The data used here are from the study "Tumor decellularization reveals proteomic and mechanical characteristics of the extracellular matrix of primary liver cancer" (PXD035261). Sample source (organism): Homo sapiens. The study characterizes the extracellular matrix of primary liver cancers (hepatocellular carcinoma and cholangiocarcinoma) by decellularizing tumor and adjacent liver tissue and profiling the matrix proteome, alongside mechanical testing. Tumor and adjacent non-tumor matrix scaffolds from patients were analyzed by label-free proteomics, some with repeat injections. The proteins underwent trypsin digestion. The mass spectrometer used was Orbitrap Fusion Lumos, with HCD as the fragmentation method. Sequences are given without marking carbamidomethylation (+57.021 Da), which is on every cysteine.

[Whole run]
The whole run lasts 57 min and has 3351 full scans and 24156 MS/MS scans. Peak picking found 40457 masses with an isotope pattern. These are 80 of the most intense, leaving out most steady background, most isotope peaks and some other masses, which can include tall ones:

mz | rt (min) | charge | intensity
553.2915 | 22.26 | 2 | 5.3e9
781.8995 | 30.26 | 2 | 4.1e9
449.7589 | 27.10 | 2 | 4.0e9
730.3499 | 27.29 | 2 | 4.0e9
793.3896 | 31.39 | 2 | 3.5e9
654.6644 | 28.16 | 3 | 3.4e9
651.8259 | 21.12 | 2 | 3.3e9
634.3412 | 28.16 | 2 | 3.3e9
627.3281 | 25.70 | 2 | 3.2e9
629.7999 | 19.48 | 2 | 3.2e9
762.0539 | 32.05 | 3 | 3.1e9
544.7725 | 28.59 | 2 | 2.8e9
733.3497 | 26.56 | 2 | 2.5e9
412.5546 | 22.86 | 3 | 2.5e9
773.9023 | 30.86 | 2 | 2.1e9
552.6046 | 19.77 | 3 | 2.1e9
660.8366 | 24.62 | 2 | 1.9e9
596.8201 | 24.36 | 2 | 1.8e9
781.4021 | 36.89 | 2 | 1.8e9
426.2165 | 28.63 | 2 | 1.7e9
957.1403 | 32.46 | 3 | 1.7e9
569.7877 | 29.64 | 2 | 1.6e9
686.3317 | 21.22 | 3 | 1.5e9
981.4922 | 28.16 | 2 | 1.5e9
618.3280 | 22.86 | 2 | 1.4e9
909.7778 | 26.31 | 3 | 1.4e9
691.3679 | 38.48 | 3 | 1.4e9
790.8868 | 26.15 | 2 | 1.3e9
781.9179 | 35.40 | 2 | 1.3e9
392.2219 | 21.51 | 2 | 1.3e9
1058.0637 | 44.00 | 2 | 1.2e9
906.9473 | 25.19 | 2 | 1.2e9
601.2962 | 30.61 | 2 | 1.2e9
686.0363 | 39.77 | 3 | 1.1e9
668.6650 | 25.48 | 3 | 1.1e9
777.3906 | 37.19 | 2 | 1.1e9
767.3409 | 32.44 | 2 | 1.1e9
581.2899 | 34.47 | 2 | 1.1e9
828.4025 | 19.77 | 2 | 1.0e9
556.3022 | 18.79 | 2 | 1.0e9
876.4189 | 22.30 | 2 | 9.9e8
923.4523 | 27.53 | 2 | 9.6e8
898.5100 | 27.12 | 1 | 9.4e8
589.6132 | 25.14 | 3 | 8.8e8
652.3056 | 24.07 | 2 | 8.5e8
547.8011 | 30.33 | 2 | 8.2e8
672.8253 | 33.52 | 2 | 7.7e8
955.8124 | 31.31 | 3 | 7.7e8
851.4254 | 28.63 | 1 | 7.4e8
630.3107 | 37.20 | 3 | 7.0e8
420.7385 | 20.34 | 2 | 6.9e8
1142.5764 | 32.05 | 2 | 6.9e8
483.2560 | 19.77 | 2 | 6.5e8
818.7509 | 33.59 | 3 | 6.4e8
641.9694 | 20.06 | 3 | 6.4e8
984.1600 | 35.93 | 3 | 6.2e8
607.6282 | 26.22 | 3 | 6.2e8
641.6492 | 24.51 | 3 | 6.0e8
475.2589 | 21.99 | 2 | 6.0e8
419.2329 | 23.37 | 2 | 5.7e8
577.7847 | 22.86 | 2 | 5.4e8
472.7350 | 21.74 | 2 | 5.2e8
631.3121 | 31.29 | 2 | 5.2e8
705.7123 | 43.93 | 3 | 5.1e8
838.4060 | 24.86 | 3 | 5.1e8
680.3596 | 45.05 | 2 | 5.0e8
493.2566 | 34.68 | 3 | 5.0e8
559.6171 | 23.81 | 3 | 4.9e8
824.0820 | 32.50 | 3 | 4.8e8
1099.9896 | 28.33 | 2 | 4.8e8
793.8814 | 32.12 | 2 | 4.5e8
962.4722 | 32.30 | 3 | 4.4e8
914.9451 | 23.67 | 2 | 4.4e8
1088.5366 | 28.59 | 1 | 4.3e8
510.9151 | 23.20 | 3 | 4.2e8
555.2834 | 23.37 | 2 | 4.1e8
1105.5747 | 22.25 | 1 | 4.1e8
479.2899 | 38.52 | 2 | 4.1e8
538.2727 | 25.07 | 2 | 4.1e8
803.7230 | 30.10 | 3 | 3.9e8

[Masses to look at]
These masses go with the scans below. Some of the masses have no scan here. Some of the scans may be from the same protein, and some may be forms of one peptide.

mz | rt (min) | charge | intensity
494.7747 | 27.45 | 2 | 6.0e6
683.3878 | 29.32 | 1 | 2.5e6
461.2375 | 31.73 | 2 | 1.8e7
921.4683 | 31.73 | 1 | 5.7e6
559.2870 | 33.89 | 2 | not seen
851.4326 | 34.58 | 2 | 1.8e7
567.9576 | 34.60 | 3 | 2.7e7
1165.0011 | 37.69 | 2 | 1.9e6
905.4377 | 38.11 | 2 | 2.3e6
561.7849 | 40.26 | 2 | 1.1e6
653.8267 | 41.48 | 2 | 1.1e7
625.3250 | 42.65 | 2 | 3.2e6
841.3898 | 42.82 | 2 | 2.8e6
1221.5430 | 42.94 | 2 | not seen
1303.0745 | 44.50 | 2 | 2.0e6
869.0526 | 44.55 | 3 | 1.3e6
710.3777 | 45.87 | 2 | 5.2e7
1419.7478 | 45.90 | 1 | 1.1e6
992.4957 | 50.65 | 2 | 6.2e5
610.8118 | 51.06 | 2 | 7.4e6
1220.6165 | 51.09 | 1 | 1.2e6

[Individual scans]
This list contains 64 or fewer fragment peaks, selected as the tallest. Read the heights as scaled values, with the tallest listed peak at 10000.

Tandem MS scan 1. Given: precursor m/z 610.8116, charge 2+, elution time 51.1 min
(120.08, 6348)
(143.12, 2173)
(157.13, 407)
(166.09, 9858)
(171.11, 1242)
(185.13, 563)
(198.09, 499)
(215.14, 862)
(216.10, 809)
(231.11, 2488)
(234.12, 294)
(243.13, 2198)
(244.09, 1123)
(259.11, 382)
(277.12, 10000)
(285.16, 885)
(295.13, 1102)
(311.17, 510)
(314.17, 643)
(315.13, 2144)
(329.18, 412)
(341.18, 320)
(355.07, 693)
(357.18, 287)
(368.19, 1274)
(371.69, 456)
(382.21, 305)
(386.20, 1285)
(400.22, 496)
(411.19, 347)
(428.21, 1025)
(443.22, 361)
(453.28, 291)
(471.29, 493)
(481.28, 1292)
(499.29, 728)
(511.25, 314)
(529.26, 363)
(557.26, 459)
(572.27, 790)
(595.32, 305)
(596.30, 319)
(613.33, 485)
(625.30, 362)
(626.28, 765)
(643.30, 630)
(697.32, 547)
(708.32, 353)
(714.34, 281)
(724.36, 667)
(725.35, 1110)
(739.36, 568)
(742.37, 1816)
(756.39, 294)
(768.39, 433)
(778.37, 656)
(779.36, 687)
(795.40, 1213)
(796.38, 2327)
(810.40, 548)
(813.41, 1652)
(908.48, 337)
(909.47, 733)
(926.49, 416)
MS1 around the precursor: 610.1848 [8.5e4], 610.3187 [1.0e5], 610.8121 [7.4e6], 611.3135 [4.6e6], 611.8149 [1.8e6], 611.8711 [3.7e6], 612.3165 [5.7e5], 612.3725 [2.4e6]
Rank 1: AVNTLNEALEF
Reliability: 99%
Peak assignments:
y1+ 166.09
y2+ 295.13
b2+ 171.11
b3+ 285.16
b4+ 386.20
b5+ 499.29
b6+ 613.33
b7+ 742.37
b8+ 813.41
b9+ 926.49
y2-H2O+ 277.12
b4-H2O+ 368.19
b5-H2O+ 481.28
b6-H2O+ 595.32
b6-NH3+ 596.30
b7-H2O+ 724.36
b7-NH3+ 725.35
b8-H2O+ 795.40
b8-NH3+ 796.38
b9-H2O+ 908.48
b9-NH3+ 909.47
a2+ 143.12
a5+ 471.29
internal-AL-CO 157.13
internal-AL 185.13
internal-NT-H2O 198.09
internal-TL 215.14
internal-NT 216.10
internal-LE 243.13
internal-NE 244.09
internal-NTL-H2O 311.17
internal-EAL 314.17
internal-NEA 315.13
internal-NTL 329.18
internal-LNE 357.18
internal-LNEA 428.21
internal-NTLN 443.22
immonium F 120.08

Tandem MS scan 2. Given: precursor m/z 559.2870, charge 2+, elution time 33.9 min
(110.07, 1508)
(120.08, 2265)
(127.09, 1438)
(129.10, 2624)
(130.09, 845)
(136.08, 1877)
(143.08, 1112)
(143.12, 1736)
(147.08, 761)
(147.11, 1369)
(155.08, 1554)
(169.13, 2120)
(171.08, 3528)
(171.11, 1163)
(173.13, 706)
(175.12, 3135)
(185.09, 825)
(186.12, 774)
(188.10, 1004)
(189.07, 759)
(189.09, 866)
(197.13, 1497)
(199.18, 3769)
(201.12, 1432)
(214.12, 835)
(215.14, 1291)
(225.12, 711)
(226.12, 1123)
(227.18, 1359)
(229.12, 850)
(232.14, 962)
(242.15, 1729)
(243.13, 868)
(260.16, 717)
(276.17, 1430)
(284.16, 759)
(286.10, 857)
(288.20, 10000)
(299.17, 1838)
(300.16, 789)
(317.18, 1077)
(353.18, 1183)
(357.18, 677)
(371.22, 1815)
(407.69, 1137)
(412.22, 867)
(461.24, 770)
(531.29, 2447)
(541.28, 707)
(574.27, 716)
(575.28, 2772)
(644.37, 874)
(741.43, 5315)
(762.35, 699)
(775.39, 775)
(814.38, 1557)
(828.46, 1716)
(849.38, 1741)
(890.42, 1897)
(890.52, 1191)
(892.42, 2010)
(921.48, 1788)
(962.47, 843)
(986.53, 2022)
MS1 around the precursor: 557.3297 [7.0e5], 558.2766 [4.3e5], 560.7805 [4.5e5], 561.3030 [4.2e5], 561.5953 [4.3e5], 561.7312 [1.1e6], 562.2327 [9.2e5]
Rank 1: MGTSPLQIDR
Reliability: 98%
Peak assignments:
y1+ 175.12
y4+ 531.29
y5+ 644.37
y6+ 741.43
y6++ 371.22
y7+ 828.46
y9+ 986.53
b2+ 189.07

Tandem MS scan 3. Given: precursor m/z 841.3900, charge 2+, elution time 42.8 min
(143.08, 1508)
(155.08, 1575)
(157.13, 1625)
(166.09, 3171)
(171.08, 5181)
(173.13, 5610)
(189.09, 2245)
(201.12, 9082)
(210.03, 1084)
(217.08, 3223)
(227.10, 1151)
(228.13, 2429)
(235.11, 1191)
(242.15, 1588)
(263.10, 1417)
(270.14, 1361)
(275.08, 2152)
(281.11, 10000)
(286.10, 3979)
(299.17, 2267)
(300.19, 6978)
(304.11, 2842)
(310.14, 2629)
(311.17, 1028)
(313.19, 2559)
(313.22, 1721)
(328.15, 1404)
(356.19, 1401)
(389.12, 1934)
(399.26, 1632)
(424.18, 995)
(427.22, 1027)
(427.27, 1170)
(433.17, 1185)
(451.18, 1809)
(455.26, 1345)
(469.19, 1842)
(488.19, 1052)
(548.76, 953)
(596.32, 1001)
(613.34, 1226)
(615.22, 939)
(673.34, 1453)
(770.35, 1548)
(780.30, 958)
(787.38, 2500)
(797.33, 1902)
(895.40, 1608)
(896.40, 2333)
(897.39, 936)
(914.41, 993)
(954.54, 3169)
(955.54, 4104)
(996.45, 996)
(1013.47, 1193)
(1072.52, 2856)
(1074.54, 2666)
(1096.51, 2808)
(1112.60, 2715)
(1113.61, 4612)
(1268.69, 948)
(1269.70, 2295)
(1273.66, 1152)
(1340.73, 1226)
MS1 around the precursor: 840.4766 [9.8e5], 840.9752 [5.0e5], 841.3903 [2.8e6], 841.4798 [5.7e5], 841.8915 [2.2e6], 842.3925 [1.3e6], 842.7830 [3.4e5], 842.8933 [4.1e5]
Rank 1: TVVVNCNPETVSTDF
Reliability: 99%
Peak assignments:
y1+ 166.09
y2+ 281.11
y4+ 469.19
y8+ 895.40
b2+ 201.12
b3+ 300.19
b4+ 399.26
b6+ 673.34
b7+ 787.38
b9+ 1013.47
y2-H2O+ 263.10
y4-H2O+ 451.18
b7-NH3+ 770.35
b9-NH3+ 996.45
b10-H2O+ 1096.51
a2+ 173.13
internal-STD-H2O 286.10
internal-STD 304.11
internal-PET-H2O 310.14
internal-VVN 313.19
internal-PET 328.15
internal-NCN 389.12
internal-PETV 427.22
internal-VNCN 488.19

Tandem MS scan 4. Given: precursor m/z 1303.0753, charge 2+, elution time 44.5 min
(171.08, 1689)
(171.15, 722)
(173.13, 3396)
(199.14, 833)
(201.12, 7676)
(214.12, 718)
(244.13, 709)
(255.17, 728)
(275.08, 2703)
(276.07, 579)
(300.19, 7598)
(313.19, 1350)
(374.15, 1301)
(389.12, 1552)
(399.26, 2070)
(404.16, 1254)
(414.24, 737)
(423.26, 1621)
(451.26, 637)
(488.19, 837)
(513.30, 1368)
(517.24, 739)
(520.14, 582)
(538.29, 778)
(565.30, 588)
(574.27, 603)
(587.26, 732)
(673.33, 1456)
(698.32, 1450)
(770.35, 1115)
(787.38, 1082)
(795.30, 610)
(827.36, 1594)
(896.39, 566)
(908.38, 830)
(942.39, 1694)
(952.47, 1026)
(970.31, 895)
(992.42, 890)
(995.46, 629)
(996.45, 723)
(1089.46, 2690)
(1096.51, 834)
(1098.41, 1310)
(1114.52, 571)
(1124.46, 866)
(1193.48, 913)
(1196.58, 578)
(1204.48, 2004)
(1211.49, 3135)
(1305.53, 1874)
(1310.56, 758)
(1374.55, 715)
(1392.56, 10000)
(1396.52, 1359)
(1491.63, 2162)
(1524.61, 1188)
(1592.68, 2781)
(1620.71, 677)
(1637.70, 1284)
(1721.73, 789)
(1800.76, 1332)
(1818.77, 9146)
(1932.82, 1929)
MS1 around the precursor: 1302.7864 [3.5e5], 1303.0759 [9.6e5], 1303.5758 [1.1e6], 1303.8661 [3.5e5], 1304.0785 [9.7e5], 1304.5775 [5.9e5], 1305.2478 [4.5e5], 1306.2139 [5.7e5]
Relative to scan 3, this peptide measures about 923.37 Da heavier. The peaks in common include scan 3's b2+, b3+, b4+, b6+ and b7+. Shifted by that mass: scan 3's y1+ to 1089.46 (y8+ here), y2+ to 1204.48 (y9+ here), y4+ to 1392.56 (y11+ here), y8+ to 1818.77 (y15+ here).
Rank 1: TVVVNCNPETVSTDFDECDKLY
Reliability: 99%
Peak assignments:
y3+ 423.26
y4+ 538.29
y5+ 698.32
y6+ 827.36
y7+ 942.39
y8+ 1089.46
y9+ 1204.48
y10+ 1305.53
y11+ 1392.56
y12+ 1491.63
y13+ 1592.68
y14+ 1721.73
y15+ 1818.77
y16+ 1932.82
b2+ 201.12
b3+ 300.19
b4+ 399.26
b5+ 513.30
b6+ 673.33
b7+ 787.38
b10+ 1114.52
y11-H2O+ 1374.55
y15-H2O+ 1800.76
b7-NH3+ 770.35
b9-H2O+ 995.46
b9-NH3+ 996.45
b10-H2O+ 1096.51
a2+ 173.13
internal-VV-CO 171.15
internal-VV 199.14
internal-VN 214.12
internal-DK 244.13
internal-NC 275.08
internal-CD 276.07
internal-VVN 313.19
internal-VNC 374.15
internal-NCN 389.12
internal-CDK 404.16
internal-VNCN 488.19
internal-CDKL 517.24
internal-DECD 520.14

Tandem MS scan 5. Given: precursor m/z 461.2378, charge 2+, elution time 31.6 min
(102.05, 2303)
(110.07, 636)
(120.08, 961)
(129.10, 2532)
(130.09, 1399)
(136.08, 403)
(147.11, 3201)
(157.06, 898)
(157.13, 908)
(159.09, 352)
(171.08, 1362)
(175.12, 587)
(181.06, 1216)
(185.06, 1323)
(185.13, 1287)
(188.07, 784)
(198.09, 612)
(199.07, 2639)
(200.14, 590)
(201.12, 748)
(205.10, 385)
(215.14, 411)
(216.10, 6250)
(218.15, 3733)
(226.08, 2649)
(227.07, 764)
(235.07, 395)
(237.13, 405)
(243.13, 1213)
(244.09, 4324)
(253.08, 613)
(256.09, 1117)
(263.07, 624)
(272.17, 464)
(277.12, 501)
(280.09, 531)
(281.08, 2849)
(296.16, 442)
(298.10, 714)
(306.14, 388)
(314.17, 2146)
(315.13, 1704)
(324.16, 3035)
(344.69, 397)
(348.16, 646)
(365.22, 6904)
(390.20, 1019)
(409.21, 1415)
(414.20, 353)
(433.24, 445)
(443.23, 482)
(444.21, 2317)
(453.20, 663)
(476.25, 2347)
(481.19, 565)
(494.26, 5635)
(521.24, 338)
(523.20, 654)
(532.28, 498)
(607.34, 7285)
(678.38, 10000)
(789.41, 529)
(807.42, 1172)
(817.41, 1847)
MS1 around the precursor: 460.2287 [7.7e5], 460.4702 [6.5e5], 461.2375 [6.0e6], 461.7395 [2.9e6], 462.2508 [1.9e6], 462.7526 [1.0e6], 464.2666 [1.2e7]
Rank 1: NEALEFAK
Reliability: 99%
Peak assignments:
y1+ 147.11
y2+ 218.15
y3+ 365.22
y4+ 494.26
y5+ 607.34
y6+ 678.38
y7+ 807.42
b2+ 244.09
b3+ 315.13
y1-H2O+ 129.10
y1-NH3+ 130.09
y2-H2O+ 200.14
y2-NH3+ 201.12
y4-H2O+ 476.25
y7-H2O+ 789.41
b2-H2O+ 226.08
b2-NH3+ 227.07
b3-NH3+ 298.10
a2+ 216.10
internal-AL-CO 157.13
internal-AL 185.13
internal-LE-CO 215.14
internal-LE 243.13
internal-EF 277.12
internal-EAL-H2O 296.16
internal-EAL 314.17
internal-EFA 348.16
internal-LEF 390.20
immonium E 102.05
immonium F 120.08

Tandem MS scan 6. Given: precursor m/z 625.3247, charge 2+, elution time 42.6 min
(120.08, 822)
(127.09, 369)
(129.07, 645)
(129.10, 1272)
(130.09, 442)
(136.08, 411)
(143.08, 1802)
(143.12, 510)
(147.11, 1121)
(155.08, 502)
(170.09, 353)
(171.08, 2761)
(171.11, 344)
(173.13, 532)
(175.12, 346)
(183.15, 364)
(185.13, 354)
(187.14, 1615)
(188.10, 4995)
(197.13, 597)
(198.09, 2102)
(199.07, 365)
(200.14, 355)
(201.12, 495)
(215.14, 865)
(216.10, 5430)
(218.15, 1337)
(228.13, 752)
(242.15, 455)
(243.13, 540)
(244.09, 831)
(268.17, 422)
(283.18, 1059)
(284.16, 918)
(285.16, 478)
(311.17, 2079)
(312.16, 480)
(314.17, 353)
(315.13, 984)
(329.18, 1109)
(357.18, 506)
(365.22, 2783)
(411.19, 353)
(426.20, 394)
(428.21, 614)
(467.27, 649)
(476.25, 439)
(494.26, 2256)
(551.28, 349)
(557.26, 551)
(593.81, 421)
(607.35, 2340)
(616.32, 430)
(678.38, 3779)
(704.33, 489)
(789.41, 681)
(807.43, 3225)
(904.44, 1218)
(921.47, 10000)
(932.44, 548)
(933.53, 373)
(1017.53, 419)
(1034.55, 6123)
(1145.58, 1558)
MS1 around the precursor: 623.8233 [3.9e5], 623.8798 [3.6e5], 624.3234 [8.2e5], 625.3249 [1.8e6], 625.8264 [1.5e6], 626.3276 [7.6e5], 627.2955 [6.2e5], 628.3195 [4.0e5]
Against scan 5, this peptide measures about 328.17 Da heavier. Recurring here: scan 5's y1+, y2+, y3+, y4+, y5+, y6+ and y7+.
Rank 1: NTLNEALEFAK
Reliability: 99%
Peak assignments:
y1+ 147.11
y2+ 218.15
y3+ 365.22
y4+ 494.26
y5+ 607.35
y6+ 678.38
y7+ 807.43
y8+ 921.47
y9+ 1034.55
b2+ 216.10
b3+ 329.18
y1-H2O+ 129.10
y1-NH3+ 130.09
y2-H2O+ 200.14
y2-NH3+ 201.12
y4-H2O+ 476.25
y7-H2O+ 789.41
y8-NH3+ 904.44
y9-NH3+ 1017.53
b2-H2O+ 198.09
b2-NH3+ 199.07
b3-H2O+ 311.17
b3-NH3+ 312.16
b4-NH3+ 426.20
a2+ 188.10
precursor-H2O++ 616.32
internal-AL 185.13
internal-TL-CO 187.14
internal-TL-H2O 197.13
internal-TL 215.14
internal-LN 228.13
internal-LE 243.13
internal-NE 244.09
internal-EAL 314.17
internal-NEA 315.13
internal-LNE 357.18
internal-LNEA 428.21
immonium F 120.08

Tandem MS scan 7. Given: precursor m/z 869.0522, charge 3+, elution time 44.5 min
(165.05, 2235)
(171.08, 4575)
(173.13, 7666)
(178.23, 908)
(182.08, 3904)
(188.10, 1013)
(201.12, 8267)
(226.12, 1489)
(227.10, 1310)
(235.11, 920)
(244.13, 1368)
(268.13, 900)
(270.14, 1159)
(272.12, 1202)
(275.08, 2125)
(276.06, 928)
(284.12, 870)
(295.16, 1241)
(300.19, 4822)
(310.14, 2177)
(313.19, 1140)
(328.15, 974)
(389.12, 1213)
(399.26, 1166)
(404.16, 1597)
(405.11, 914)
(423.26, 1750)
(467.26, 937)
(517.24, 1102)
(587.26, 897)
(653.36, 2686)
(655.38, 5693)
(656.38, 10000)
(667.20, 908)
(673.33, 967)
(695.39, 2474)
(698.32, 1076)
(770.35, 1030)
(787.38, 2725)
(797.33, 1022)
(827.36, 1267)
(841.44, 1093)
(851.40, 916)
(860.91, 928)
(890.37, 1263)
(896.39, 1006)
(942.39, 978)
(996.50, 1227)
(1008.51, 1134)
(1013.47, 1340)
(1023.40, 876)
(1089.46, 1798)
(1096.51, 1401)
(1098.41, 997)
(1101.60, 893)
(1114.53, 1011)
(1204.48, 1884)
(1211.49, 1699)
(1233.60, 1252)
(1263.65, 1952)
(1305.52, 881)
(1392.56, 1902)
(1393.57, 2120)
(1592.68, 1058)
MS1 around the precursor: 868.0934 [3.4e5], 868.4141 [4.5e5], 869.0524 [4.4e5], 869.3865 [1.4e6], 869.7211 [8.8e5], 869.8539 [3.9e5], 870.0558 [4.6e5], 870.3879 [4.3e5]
The same neutral mass as scan 4, in a different charge state and at about the same time. The peaks in common include scan 4's y5+, y6+, y7+, y8+, y9+, y10+, y11+ and y13+.
Rank 1: TVVVNCNPETVSTDFDECDKLY
Reliability: 99%
Peak assignments:
y1+ 182.08
y2+ 295.16
y3+ 423.26
y5+ 698.32
y6+ 827.36
y7+ 942.39
y8+ 1089.46
y9+ 1204.48
y10+ 1305.52
y11+ 1392.56
y13+ 1592.68
b2+ 201.12
b3+ 300.19
b4+ 399.26
b6+ 673.33
b7+ 787.38
b9+ 1013.47
b10+ 1114.53
b7-NH3+ 770.35
b10-H2O+ 1096.51
a2+ 173.13
internal-PE 227.10
internal-DK 244.13
internal-NC 275.08
internal-CD 276.06
internal-PET-H2O 310.14
internal-VVN 313.19
internal-PET 328.15
internal-NCN 389.12
internal-CDK 404.16
internal-DEC 405.11
internal-CDKL 517.24
y11+ isotope 1393.57

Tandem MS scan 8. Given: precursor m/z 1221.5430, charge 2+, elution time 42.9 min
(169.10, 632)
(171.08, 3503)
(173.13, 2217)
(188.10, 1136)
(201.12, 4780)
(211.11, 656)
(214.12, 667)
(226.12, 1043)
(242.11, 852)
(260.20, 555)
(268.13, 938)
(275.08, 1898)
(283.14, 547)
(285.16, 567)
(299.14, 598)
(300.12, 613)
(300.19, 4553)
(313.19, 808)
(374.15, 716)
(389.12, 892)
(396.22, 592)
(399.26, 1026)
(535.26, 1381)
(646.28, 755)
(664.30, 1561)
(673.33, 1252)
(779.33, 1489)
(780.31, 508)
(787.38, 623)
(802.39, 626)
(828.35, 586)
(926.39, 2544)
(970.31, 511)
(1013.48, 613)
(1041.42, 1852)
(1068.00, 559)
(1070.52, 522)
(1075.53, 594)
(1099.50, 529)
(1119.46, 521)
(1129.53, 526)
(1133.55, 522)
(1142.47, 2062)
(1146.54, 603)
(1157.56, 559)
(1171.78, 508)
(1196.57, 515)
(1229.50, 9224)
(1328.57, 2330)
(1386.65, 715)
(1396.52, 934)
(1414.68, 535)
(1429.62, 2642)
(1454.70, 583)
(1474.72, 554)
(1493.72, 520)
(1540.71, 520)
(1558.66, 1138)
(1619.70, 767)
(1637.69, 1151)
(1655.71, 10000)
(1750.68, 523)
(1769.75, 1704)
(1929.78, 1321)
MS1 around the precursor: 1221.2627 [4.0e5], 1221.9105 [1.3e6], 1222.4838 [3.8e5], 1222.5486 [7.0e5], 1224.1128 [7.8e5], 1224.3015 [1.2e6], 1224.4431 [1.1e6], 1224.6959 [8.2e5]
Relative to scan 7, this peptide measures about 163.06 Da lighter. Recurring here: scan 7's b2+, b3+, b4+, b6+, b7+ and b9+. Shifted by that mass: that scan's y3+ to 260.20 (y2+ here), y5+ to 535.26 (y4+ here), y6+ to 664.30 (y5+ here), y7+ to 779.33 (y6+ here), y8+ to 926.39 (y7+ here).
Rank 1: TVVVNCNPETVSTDFDECDKL
Reliability: 99%
Peak assignments:
y2+ 260.20
y4+ 535.26
y5+ 664.30
y6+ 779.33
y7+ 926.39
y8+ 1041.42
y9+ 1142.47
y10+ 1229.50
y11+ 1328.57
y12+ 1429.62
y13+ 1558.66
y14+ 1655.71
y14++ 828.35
y15+ 1769.75
y16+ 1929.78
b2+ 201.12
b3+ 300.19
b4+ 399.26
b6+ 673.33
b7+ 787.38
b9+ 1013.48
y5-H2O+ 646.28
y14-H2O+ 1637.69
a2+ 173.13
internal-VN 214.12
internal-NC 275.08
internal-VVN 313.19
internal-VNC 374.15
internal-NCN 389.12

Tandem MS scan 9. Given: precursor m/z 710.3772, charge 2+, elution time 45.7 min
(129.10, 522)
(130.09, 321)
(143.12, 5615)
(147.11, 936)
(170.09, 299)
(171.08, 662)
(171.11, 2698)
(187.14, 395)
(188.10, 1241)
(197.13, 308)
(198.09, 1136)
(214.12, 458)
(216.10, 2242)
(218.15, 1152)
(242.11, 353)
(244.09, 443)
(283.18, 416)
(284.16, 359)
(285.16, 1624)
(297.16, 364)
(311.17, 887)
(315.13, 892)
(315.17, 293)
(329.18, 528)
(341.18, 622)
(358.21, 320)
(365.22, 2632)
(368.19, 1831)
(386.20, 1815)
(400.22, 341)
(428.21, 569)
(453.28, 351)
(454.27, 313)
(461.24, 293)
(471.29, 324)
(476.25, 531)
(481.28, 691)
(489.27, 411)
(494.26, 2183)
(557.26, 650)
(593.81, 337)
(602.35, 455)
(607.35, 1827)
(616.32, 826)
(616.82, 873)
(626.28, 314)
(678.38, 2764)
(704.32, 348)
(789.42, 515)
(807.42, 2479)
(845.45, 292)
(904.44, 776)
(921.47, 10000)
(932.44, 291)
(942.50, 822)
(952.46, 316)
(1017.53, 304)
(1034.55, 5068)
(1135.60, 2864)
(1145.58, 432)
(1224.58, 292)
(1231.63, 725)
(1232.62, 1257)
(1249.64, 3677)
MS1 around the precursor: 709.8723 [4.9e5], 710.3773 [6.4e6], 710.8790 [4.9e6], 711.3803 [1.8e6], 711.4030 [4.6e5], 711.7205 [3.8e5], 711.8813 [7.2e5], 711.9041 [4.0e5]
Against scan 6, this peptide measures about 170.11 Da heavier. Recurring here: that scan's y2+, y3+, y4+, y5+, y6+, y7+, y8+ and y9+. Moved by the same mass: that scan's b2+ to 386.20 (b4+ here).
Rank 1: AVNTLNEALEFAK
Reliability: 99%
Peak assignments:
y1+ 147.11
y2+ 218.15
y3+ 365.22
y4+ 494.26
y5+ 607.35
y6+ 678.38
y7+ 807.42
y8+ 921.47
y8++ 461.24
y9+ 1034.55
y10+ 1135.60
y11+ 1249.64
b2+ 171.11
b3+ 285.16
b4+ 386.20
y1-H2O+ 129.10
y1-NH3+ 130.09
y4-H2O+ 476.25
y7-H2O+ 789.42
y8-NH3+ 904.44
y9-NH3+ 1017.53
y11-H2O+ 1231.63
y11-NH3+ 1232.62
y11-H2O++ 616.32
y11-NH3++ 616.82
b4-H2O+ 368.19
b5-H2O+ 481.28
a2+ 143.12
a4+ 358.21
internal-NT-CO 188.10
internal-NT-H2O 198.09
internal-VN 214.12
internal-NT 216.10
internal-NE 244.09
internal-VNT-H2O 297.16
internal-NTL-H2O 311.17
internal-NEA 315.13
internal-VNT 315.17
internal-NTL 329.18
internal-LNEA 428.21

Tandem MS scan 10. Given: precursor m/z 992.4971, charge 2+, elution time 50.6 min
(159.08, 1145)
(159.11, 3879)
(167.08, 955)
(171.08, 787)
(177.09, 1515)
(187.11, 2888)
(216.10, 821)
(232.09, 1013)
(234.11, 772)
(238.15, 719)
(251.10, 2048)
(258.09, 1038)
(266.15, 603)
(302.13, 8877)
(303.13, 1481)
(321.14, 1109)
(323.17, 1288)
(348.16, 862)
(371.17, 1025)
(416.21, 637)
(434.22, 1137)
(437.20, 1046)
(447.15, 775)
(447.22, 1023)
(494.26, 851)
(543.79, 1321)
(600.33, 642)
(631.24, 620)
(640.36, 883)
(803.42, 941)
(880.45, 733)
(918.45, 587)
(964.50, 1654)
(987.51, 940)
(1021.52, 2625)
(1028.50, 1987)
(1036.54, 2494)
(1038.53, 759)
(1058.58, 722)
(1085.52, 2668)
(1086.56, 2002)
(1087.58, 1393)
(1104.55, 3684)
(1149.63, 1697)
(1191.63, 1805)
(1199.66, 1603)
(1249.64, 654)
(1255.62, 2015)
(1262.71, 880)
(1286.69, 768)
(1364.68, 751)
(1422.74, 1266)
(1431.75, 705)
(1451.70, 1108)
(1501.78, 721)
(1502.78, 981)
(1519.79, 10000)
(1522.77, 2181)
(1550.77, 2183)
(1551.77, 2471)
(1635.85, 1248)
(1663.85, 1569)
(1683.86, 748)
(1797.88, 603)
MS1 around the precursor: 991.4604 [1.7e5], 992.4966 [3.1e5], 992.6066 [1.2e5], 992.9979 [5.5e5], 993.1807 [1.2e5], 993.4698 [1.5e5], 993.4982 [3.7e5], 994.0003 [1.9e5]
Rank 1: SVDYPCLLRPSYVLSGSA
Reliability: 99%
Peak assignments:
y2+ 177.09
y3+ 234.11
y4+ 321.14
y5+ 434.22
y9+ 880.45
y10+ 1036.54
y11+ 1149.63
y12+ 1262.71
y13+ 1422.74
y14+ 1519.79
y16+ 1797.88
b2+ 187.11
b3+ 302.13
b9+ 1104.55
b12+ 1451.70
b13+ 1550.77
b14+ 1663.85
y2-H2O+ 159.08
y3-H2O+ 216.10
y4-H2O+ 303.13
y5-H2O+ 416.21
y14-H2O+ 1501.78
a2+ 159.11
a13+ 1522.77
a14+ 1635.85
internal-SGS 232.09
internal-SY 251.10
internal-PC 258.09
internal-PSY 348.16
internal-PCL 371.17
internal-PSYV 447.22
internal-PCLLR 640.36
y14-H2O+ isotope 1502.78
b13+ isotope 1551.77

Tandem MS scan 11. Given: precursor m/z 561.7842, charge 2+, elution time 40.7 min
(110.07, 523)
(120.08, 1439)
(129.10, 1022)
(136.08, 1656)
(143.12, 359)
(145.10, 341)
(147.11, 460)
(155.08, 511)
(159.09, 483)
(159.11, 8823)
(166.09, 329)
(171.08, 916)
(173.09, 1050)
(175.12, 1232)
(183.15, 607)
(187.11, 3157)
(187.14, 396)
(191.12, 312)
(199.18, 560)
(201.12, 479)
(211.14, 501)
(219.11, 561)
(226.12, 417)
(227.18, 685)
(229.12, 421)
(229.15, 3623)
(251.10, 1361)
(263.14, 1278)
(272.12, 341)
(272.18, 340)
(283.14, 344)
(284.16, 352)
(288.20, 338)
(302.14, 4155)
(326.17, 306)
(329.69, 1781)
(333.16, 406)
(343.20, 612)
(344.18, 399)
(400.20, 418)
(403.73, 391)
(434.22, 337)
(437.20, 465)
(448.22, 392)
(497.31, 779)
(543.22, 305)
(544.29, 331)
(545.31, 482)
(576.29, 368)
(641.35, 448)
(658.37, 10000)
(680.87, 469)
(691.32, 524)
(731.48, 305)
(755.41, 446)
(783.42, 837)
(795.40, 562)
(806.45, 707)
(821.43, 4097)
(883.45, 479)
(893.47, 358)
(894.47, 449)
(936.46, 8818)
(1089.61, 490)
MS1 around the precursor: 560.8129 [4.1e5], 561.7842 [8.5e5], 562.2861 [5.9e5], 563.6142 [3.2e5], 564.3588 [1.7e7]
Compared with scan 10, this peptide measures about 861.43 Da lighter. Shared peaks include that scan's b2+ and b3+. Shifted by that mass: that scan's y10+ to 175.12 (y1+ here), y11+ to 288.20 (y2+ here), y14+ to 658.37 (y5+ here), y16+ to 936.46 (y7+ here).
Rank 1: SVDYPCLLR
Reliability: 99%
Peak assignments:
y1+ 175.12
y2+ 288.20
y5+ 658.37
y5++ 329.69
y6+ 821.43
y7+ 936.46
b2+ 187.11
b3+ 302.14
y4-NH3+ 544.29
y5-NH3+ 641.35
a2+ 159.11
internal-LL-CO 199.18
internal-LL 227.18
immonium Y 136.08

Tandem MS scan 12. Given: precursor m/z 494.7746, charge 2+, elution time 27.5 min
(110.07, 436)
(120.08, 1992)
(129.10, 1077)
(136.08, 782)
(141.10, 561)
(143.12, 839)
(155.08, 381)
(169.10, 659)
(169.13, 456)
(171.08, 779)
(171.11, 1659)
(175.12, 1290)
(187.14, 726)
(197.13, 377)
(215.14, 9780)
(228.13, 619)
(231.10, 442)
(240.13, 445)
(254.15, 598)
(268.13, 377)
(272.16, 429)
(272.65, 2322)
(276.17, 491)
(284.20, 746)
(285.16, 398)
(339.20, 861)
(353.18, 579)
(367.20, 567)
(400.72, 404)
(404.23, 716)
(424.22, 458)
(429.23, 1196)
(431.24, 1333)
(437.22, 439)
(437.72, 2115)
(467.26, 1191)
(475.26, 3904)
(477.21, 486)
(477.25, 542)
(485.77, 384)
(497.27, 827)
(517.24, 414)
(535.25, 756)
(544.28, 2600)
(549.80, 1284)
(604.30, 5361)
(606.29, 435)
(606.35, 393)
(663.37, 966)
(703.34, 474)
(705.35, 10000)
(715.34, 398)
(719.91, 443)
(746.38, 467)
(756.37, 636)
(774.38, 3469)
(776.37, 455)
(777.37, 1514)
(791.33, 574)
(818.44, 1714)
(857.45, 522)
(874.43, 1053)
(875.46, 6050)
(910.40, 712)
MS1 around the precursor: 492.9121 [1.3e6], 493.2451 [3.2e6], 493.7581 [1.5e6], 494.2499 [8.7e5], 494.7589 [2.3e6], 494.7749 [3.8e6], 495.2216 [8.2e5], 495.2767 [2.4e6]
Rank 1: LGLTEAQTR
Reliability: 99%
Peak assignments:
y1+ 175.12
y2+ 276.17
y3+ 404.23
y4+ 475.26
y5+ 604.30
y6+ 705.35
y6++ 353.18
y7+ 818.44
y8+ 875.46
b2+ 171.11
b3+ 284.20
y7-H2O++ 400.72
y8-H2O+ 857.45
y8-H2O++ 429.23
a2+ 143.12
precursor-H2O++ 485.77
internal-LT-CO 187.14
internal-LT-H2O 197.13
internal-LT 215.14
internal-TE 231.10
internal-GLT-H2O 254.15
internal-GLT 272.16

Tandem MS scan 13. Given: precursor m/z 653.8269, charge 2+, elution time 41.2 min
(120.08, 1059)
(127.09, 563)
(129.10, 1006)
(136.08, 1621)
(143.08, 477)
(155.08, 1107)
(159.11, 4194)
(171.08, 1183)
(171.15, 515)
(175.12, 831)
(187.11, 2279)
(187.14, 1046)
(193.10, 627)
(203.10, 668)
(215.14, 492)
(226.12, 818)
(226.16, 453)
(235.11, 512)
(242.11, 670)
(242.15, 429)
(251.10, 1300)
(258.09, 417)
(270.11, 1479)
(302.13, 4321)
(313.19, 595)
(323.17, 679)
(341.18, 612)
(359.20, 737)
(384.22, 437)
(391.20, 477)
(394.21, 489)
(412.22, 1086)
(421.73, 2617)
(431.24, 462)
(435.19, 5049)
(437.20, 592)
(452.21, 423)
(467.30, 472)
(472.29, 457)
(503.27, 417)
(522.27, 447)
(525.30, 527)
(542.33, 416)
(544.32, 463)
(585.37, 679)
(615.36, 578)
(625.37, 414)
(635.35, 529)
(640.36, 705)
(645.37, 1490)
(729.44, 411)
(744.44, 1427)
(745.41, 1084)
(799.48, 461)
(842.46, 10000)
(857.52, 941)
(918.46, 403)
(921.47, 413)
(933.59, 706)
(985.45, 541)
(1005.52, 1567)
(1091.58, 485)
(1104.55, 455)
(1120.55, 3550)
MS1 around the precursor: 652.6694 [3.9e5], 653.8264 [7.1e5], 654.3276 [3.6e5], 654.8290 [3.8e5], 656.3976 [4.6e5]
Relative to scan 11, the neutral mass is about 184.09 Da heavier. The peaks in common include scan 11's b2+ and b3+. Moved by the same mass, divided by the ion's charge: that scan's y1+ to 359.20 (y3+ here), y2+ to 472.29 (y4+ here), y5+ to 842.46 (y7+ here), y5++ to 421.73 (y7++ here), y6+ to 1005.52 (y8+ here).
Rank 1: SVDYPCLLRPS
Reliability: 99%
Peak assignments:
y2+ 203.10
y3+ 359.20
y4+ 472.29
y5+ 585.37
y6+ 745.41
y7+ 842.46
y7++ 421.73
y8+ 1005.52
y8++ 503.27
y9+ 1120.55
b2+ 187.11
b3+ 302.13
b9+ 1104.55
a2+ 159.11
internal-PC 258.09
internal-PCLLR 640.36
immonium Y 136.08

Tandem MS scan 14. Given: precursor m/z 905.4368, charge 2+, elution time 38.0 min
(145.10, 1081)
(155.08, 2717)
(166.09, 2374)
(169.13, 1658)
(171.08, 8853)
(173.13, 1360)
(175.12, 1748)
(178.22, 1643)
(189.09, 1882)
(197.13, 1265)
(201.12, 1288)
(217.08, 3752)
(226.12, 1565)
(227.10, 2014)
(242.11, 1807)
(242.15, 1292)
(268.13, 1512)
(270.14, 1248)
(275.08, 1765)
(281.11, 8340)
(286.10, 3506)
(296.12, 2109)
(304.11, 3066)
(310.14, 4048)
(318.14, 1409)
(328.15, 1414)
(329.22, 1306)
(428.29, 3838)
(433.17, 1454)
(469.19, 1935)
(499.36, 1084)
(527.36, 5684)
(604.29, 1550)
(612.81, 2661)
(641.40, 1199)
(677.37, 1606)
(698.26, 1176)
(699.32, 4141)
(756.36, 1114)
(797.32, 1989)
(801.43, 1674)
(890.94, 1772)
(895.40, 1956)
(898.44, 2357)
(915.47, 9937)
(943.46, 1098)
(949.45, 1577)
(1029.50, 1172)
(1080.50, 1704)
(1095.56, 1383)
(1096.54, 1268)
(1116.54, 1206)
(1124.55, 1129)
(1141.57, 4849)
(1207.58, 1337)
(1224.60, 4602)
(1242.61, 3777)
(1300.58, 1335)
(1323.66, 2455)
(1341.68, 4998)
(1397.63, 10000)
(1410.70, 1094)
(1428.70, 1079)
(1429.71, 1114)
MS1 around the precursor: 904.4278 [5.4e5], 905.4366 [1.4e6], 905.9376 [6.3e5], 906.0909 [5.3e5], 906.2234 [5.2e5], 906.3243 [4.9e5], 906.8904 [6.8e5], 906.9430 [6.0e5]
Against scan 3, the neutral mass is about 128.09 Da heavier. The peaks in common include scan 3's y1+, y2+, y4+ and y8+. Moved by the same mass: scan 3's b2+ to 329.22 (b3+ here), b3+ to 428.29 (b4+ here), b4+ to 527.36 (b5+ here), b6+ to 801.43 (b7+ here), b7+ to 915.47 (b8+ here).
Rank 1: KTVVVNCNPETVSTDF
Reliability: 99%
Peak assignments:
y1+ 166.09
y2+ 281.11
y4+ 469.19
y8+ 895.40
b3+ 329.22
b4+ 428.29
b5+ 527.36
b6+ 641.40
b7+ 801.43
b8+ 915.47
b10+ 1141.57
b11+ 1242.61
b12+ 1341.68
b8-NH3+ 898.44
b10-NH3+ 1124.55
b11-H2O+ 1224.60
b11-H2O++ 612.81
b12-H2O+ 1323.66
b13-H2O+ 1410.70
a5+ 499.36
internal-ST-H2O 171.08
internal-TV-CO 173.13
internal-ST 189.09
internal-TV 201.12
internal-TD 217.08
internal-PE 227.10
internal-NC 275.08
internal-STD-H2O 286.10
internal-STD 304.11
internal-PET-H2O 310.14
internal-PET 328.15

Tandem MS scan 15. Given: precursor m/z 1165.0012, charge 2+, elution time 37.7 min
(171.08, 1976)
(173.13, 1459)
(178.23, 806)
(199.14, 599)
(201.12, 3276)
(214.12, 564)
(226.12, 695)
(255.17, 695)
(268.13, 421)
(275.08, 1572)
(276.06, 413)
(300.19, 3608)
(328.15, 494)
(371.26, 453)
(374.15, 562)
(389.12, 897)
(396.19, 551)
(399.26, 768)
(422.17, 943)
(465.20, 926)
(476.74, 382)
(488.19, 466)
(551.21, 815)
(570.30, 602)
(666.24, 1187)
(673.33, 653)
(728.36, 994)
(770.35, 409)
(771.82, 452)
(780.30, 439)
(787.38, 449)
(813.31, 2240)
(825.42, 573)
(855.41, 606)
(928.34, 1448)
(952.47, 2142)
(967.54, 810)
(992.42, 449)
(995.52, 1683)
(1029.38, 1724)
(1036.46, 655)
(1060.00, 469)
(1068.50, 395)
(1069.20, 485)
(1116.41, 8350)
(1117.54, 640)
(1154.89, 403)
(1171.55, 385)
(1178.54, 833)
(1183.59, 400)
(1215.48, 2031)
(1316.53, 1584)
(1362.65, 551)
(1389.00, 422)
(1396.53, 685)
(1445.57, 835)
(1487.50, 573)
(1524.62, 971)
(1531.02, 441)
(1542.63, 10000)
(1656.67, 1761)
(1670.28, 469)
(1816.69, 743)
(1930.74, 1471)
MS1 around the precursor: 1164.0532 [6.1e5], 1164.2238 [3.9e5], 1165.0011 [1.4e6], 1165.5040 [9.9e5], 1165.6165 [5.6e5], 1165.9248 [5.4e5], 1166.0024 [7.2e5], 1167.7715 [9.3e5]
Compared with scan 8, this peptide measures about 113.08 Da lighter. Recurring here: that scan's b2+, b3+, b4+, b6+ and b7+. Shifted by that mass: that scan's y4+ to 422.17 (y3+ here), y5+ to 551.21 (y4+ here), y6+ to 666.24 (y5+ here), y7+ to 813.31 (y6+ here), y8+ to 928.34 (y7+ here).
Rank 1: TVVVNCNPETVSTDFDECDK
Reliability: 99%
Peak assignments:
y3+ 422.17
y4+ 551.21
y5+ 666.24
y6+ 813.31
y7+ 928.34
y8+ 1029.38
y9+ 1116.41
y10+ 1215.48
y11+ 1316.53
y12+ 1445.57
y13+ 1542.63
y13++ 771.82
y14+ 1656.67
y15+ 1816.69
y16+ 1930.74
b2+ 201.12
b3+ 300.19
b4+ 399.26
b6+ 673.33
b7+ 787.38
y13-H2O+ 1524.62
b7-NH3+ 770.35
a2+ 173.13
a4+ 371.26
internal-VV 199.14
internal-VN 214.12
internal-NC 275.08
internal-CD 276.06
internal-PET 328.15
internal-VNC 374.15
internal-NCN 389.12
internal-VNCN 488.19

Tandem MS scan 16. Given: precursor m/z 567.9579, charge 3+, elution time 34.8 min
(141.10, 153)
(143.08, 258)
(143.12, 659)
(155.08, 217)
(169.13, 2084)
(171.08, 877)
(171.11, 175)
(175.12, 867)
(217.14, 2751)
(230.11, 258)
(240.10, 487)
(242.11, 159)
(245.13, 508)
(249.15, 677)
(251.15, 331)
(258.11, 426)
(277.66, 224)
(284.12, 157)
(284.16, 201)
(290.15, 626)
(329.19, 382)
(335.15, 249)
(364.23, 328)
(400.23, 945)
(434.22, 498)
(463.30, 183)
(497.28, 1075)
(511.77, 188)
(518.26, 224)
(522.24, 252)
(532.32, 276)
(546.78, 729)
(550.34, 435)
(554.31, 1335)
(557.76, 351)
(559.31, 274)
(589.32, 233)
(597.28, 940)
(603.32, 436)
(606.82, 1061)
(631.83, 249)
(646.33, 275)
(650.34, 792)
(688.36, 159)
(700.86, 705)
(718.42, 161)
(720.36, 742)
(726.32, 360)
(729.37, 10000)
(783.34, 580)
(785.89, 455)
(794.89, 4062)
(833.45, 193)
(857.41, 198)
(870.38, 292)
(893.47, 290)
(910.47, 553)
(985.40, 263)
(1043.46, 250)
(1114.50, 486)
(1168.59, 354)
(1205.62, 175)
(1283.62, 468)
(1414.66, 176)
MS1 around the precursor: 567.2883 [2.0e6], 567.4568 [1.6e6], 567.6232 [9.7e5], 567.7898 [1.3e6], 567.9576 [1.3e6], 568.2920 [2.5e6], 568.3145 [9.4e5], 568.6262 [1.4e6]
Rank 1: IMGTSPLQIDRAEDR
Reliability: 99%
Peak assignments:
y1+ 175.12
y2+ 290.15
y5+ 646.33
y11++ 650.34
y12++ 700.86
y13++ 729.37
y14++ 794.89
b2+ 245.13
b11++ 606.82
y7-NH3+ 857.41
y13-H2O++ 720.36
y14-H2O++ 785.89
a2+ 217.14

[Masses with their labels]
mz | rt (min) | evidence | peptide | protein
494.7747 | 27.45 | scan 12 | LGLTEAQTR | CPS1
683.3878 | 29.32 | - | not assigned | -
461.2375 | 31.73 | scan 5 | NEALEFAK | CPS1
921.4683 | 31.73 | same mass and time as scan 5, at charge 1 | NEALEFAK | CPS1
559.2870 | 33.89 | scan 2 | MGTSPLQIDR | CPS1
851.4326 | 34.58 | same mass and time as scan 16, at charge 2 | IMGTSPLQIDRAEDR | CPS1
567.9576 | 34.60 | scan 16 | IMGTSPLQIDRAEDR | CPS1
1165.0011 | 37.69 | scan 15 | TVVVNCNPETVSTDFDECDK | CPS1
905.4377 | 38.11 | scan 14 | KTVVVNCNPETVSTDF | CPS1
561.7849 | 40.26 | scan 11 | SVDYPCLLR | CPS1
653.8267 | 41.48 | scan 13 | SVDYPCLLRPS | CPS1
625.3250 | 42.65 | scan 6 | NTLNEALEFAK | CPS1
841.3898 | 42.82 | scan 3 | TVVVNCNPETVSTDF | CPS1
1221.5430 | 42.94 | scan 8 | TVVVNCNPETVSTDFDECDKL | CPS1
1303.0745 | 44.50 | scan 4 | TVVVNCNPETVSTDFDECDKLY | CPS1
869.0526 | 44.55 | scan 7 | TVVVNCNPETVSTDFDECDKLY | CPS1
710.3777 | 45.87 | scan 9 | AVNTLNEALEFAK | CPS1
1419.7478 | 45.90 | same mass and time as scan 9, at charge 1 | AVNTLNEALEFAK | CPS1
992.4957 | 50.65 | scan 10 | SVDYPCLLRPSYVLSGSA | CPS1
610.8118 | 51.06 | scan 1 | AVNTLNEALEF | CPS1
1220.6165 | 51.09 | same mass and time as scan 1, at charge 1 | AVNTLNEALEF | CPS1

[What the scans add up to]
- Scans 1, 2, 3, 4, 5, 6, 7, 8, 9, 10, 11, 12, 13, 14, 15 and 16: 15 peptides of Carbamoyl-phosphate synthase [ammonia], mitochondrial (CPS1, P31327). These scans cover residues 921-929, 1009-1031, 1075-1089 and 1108-1138 of its 1500 residues.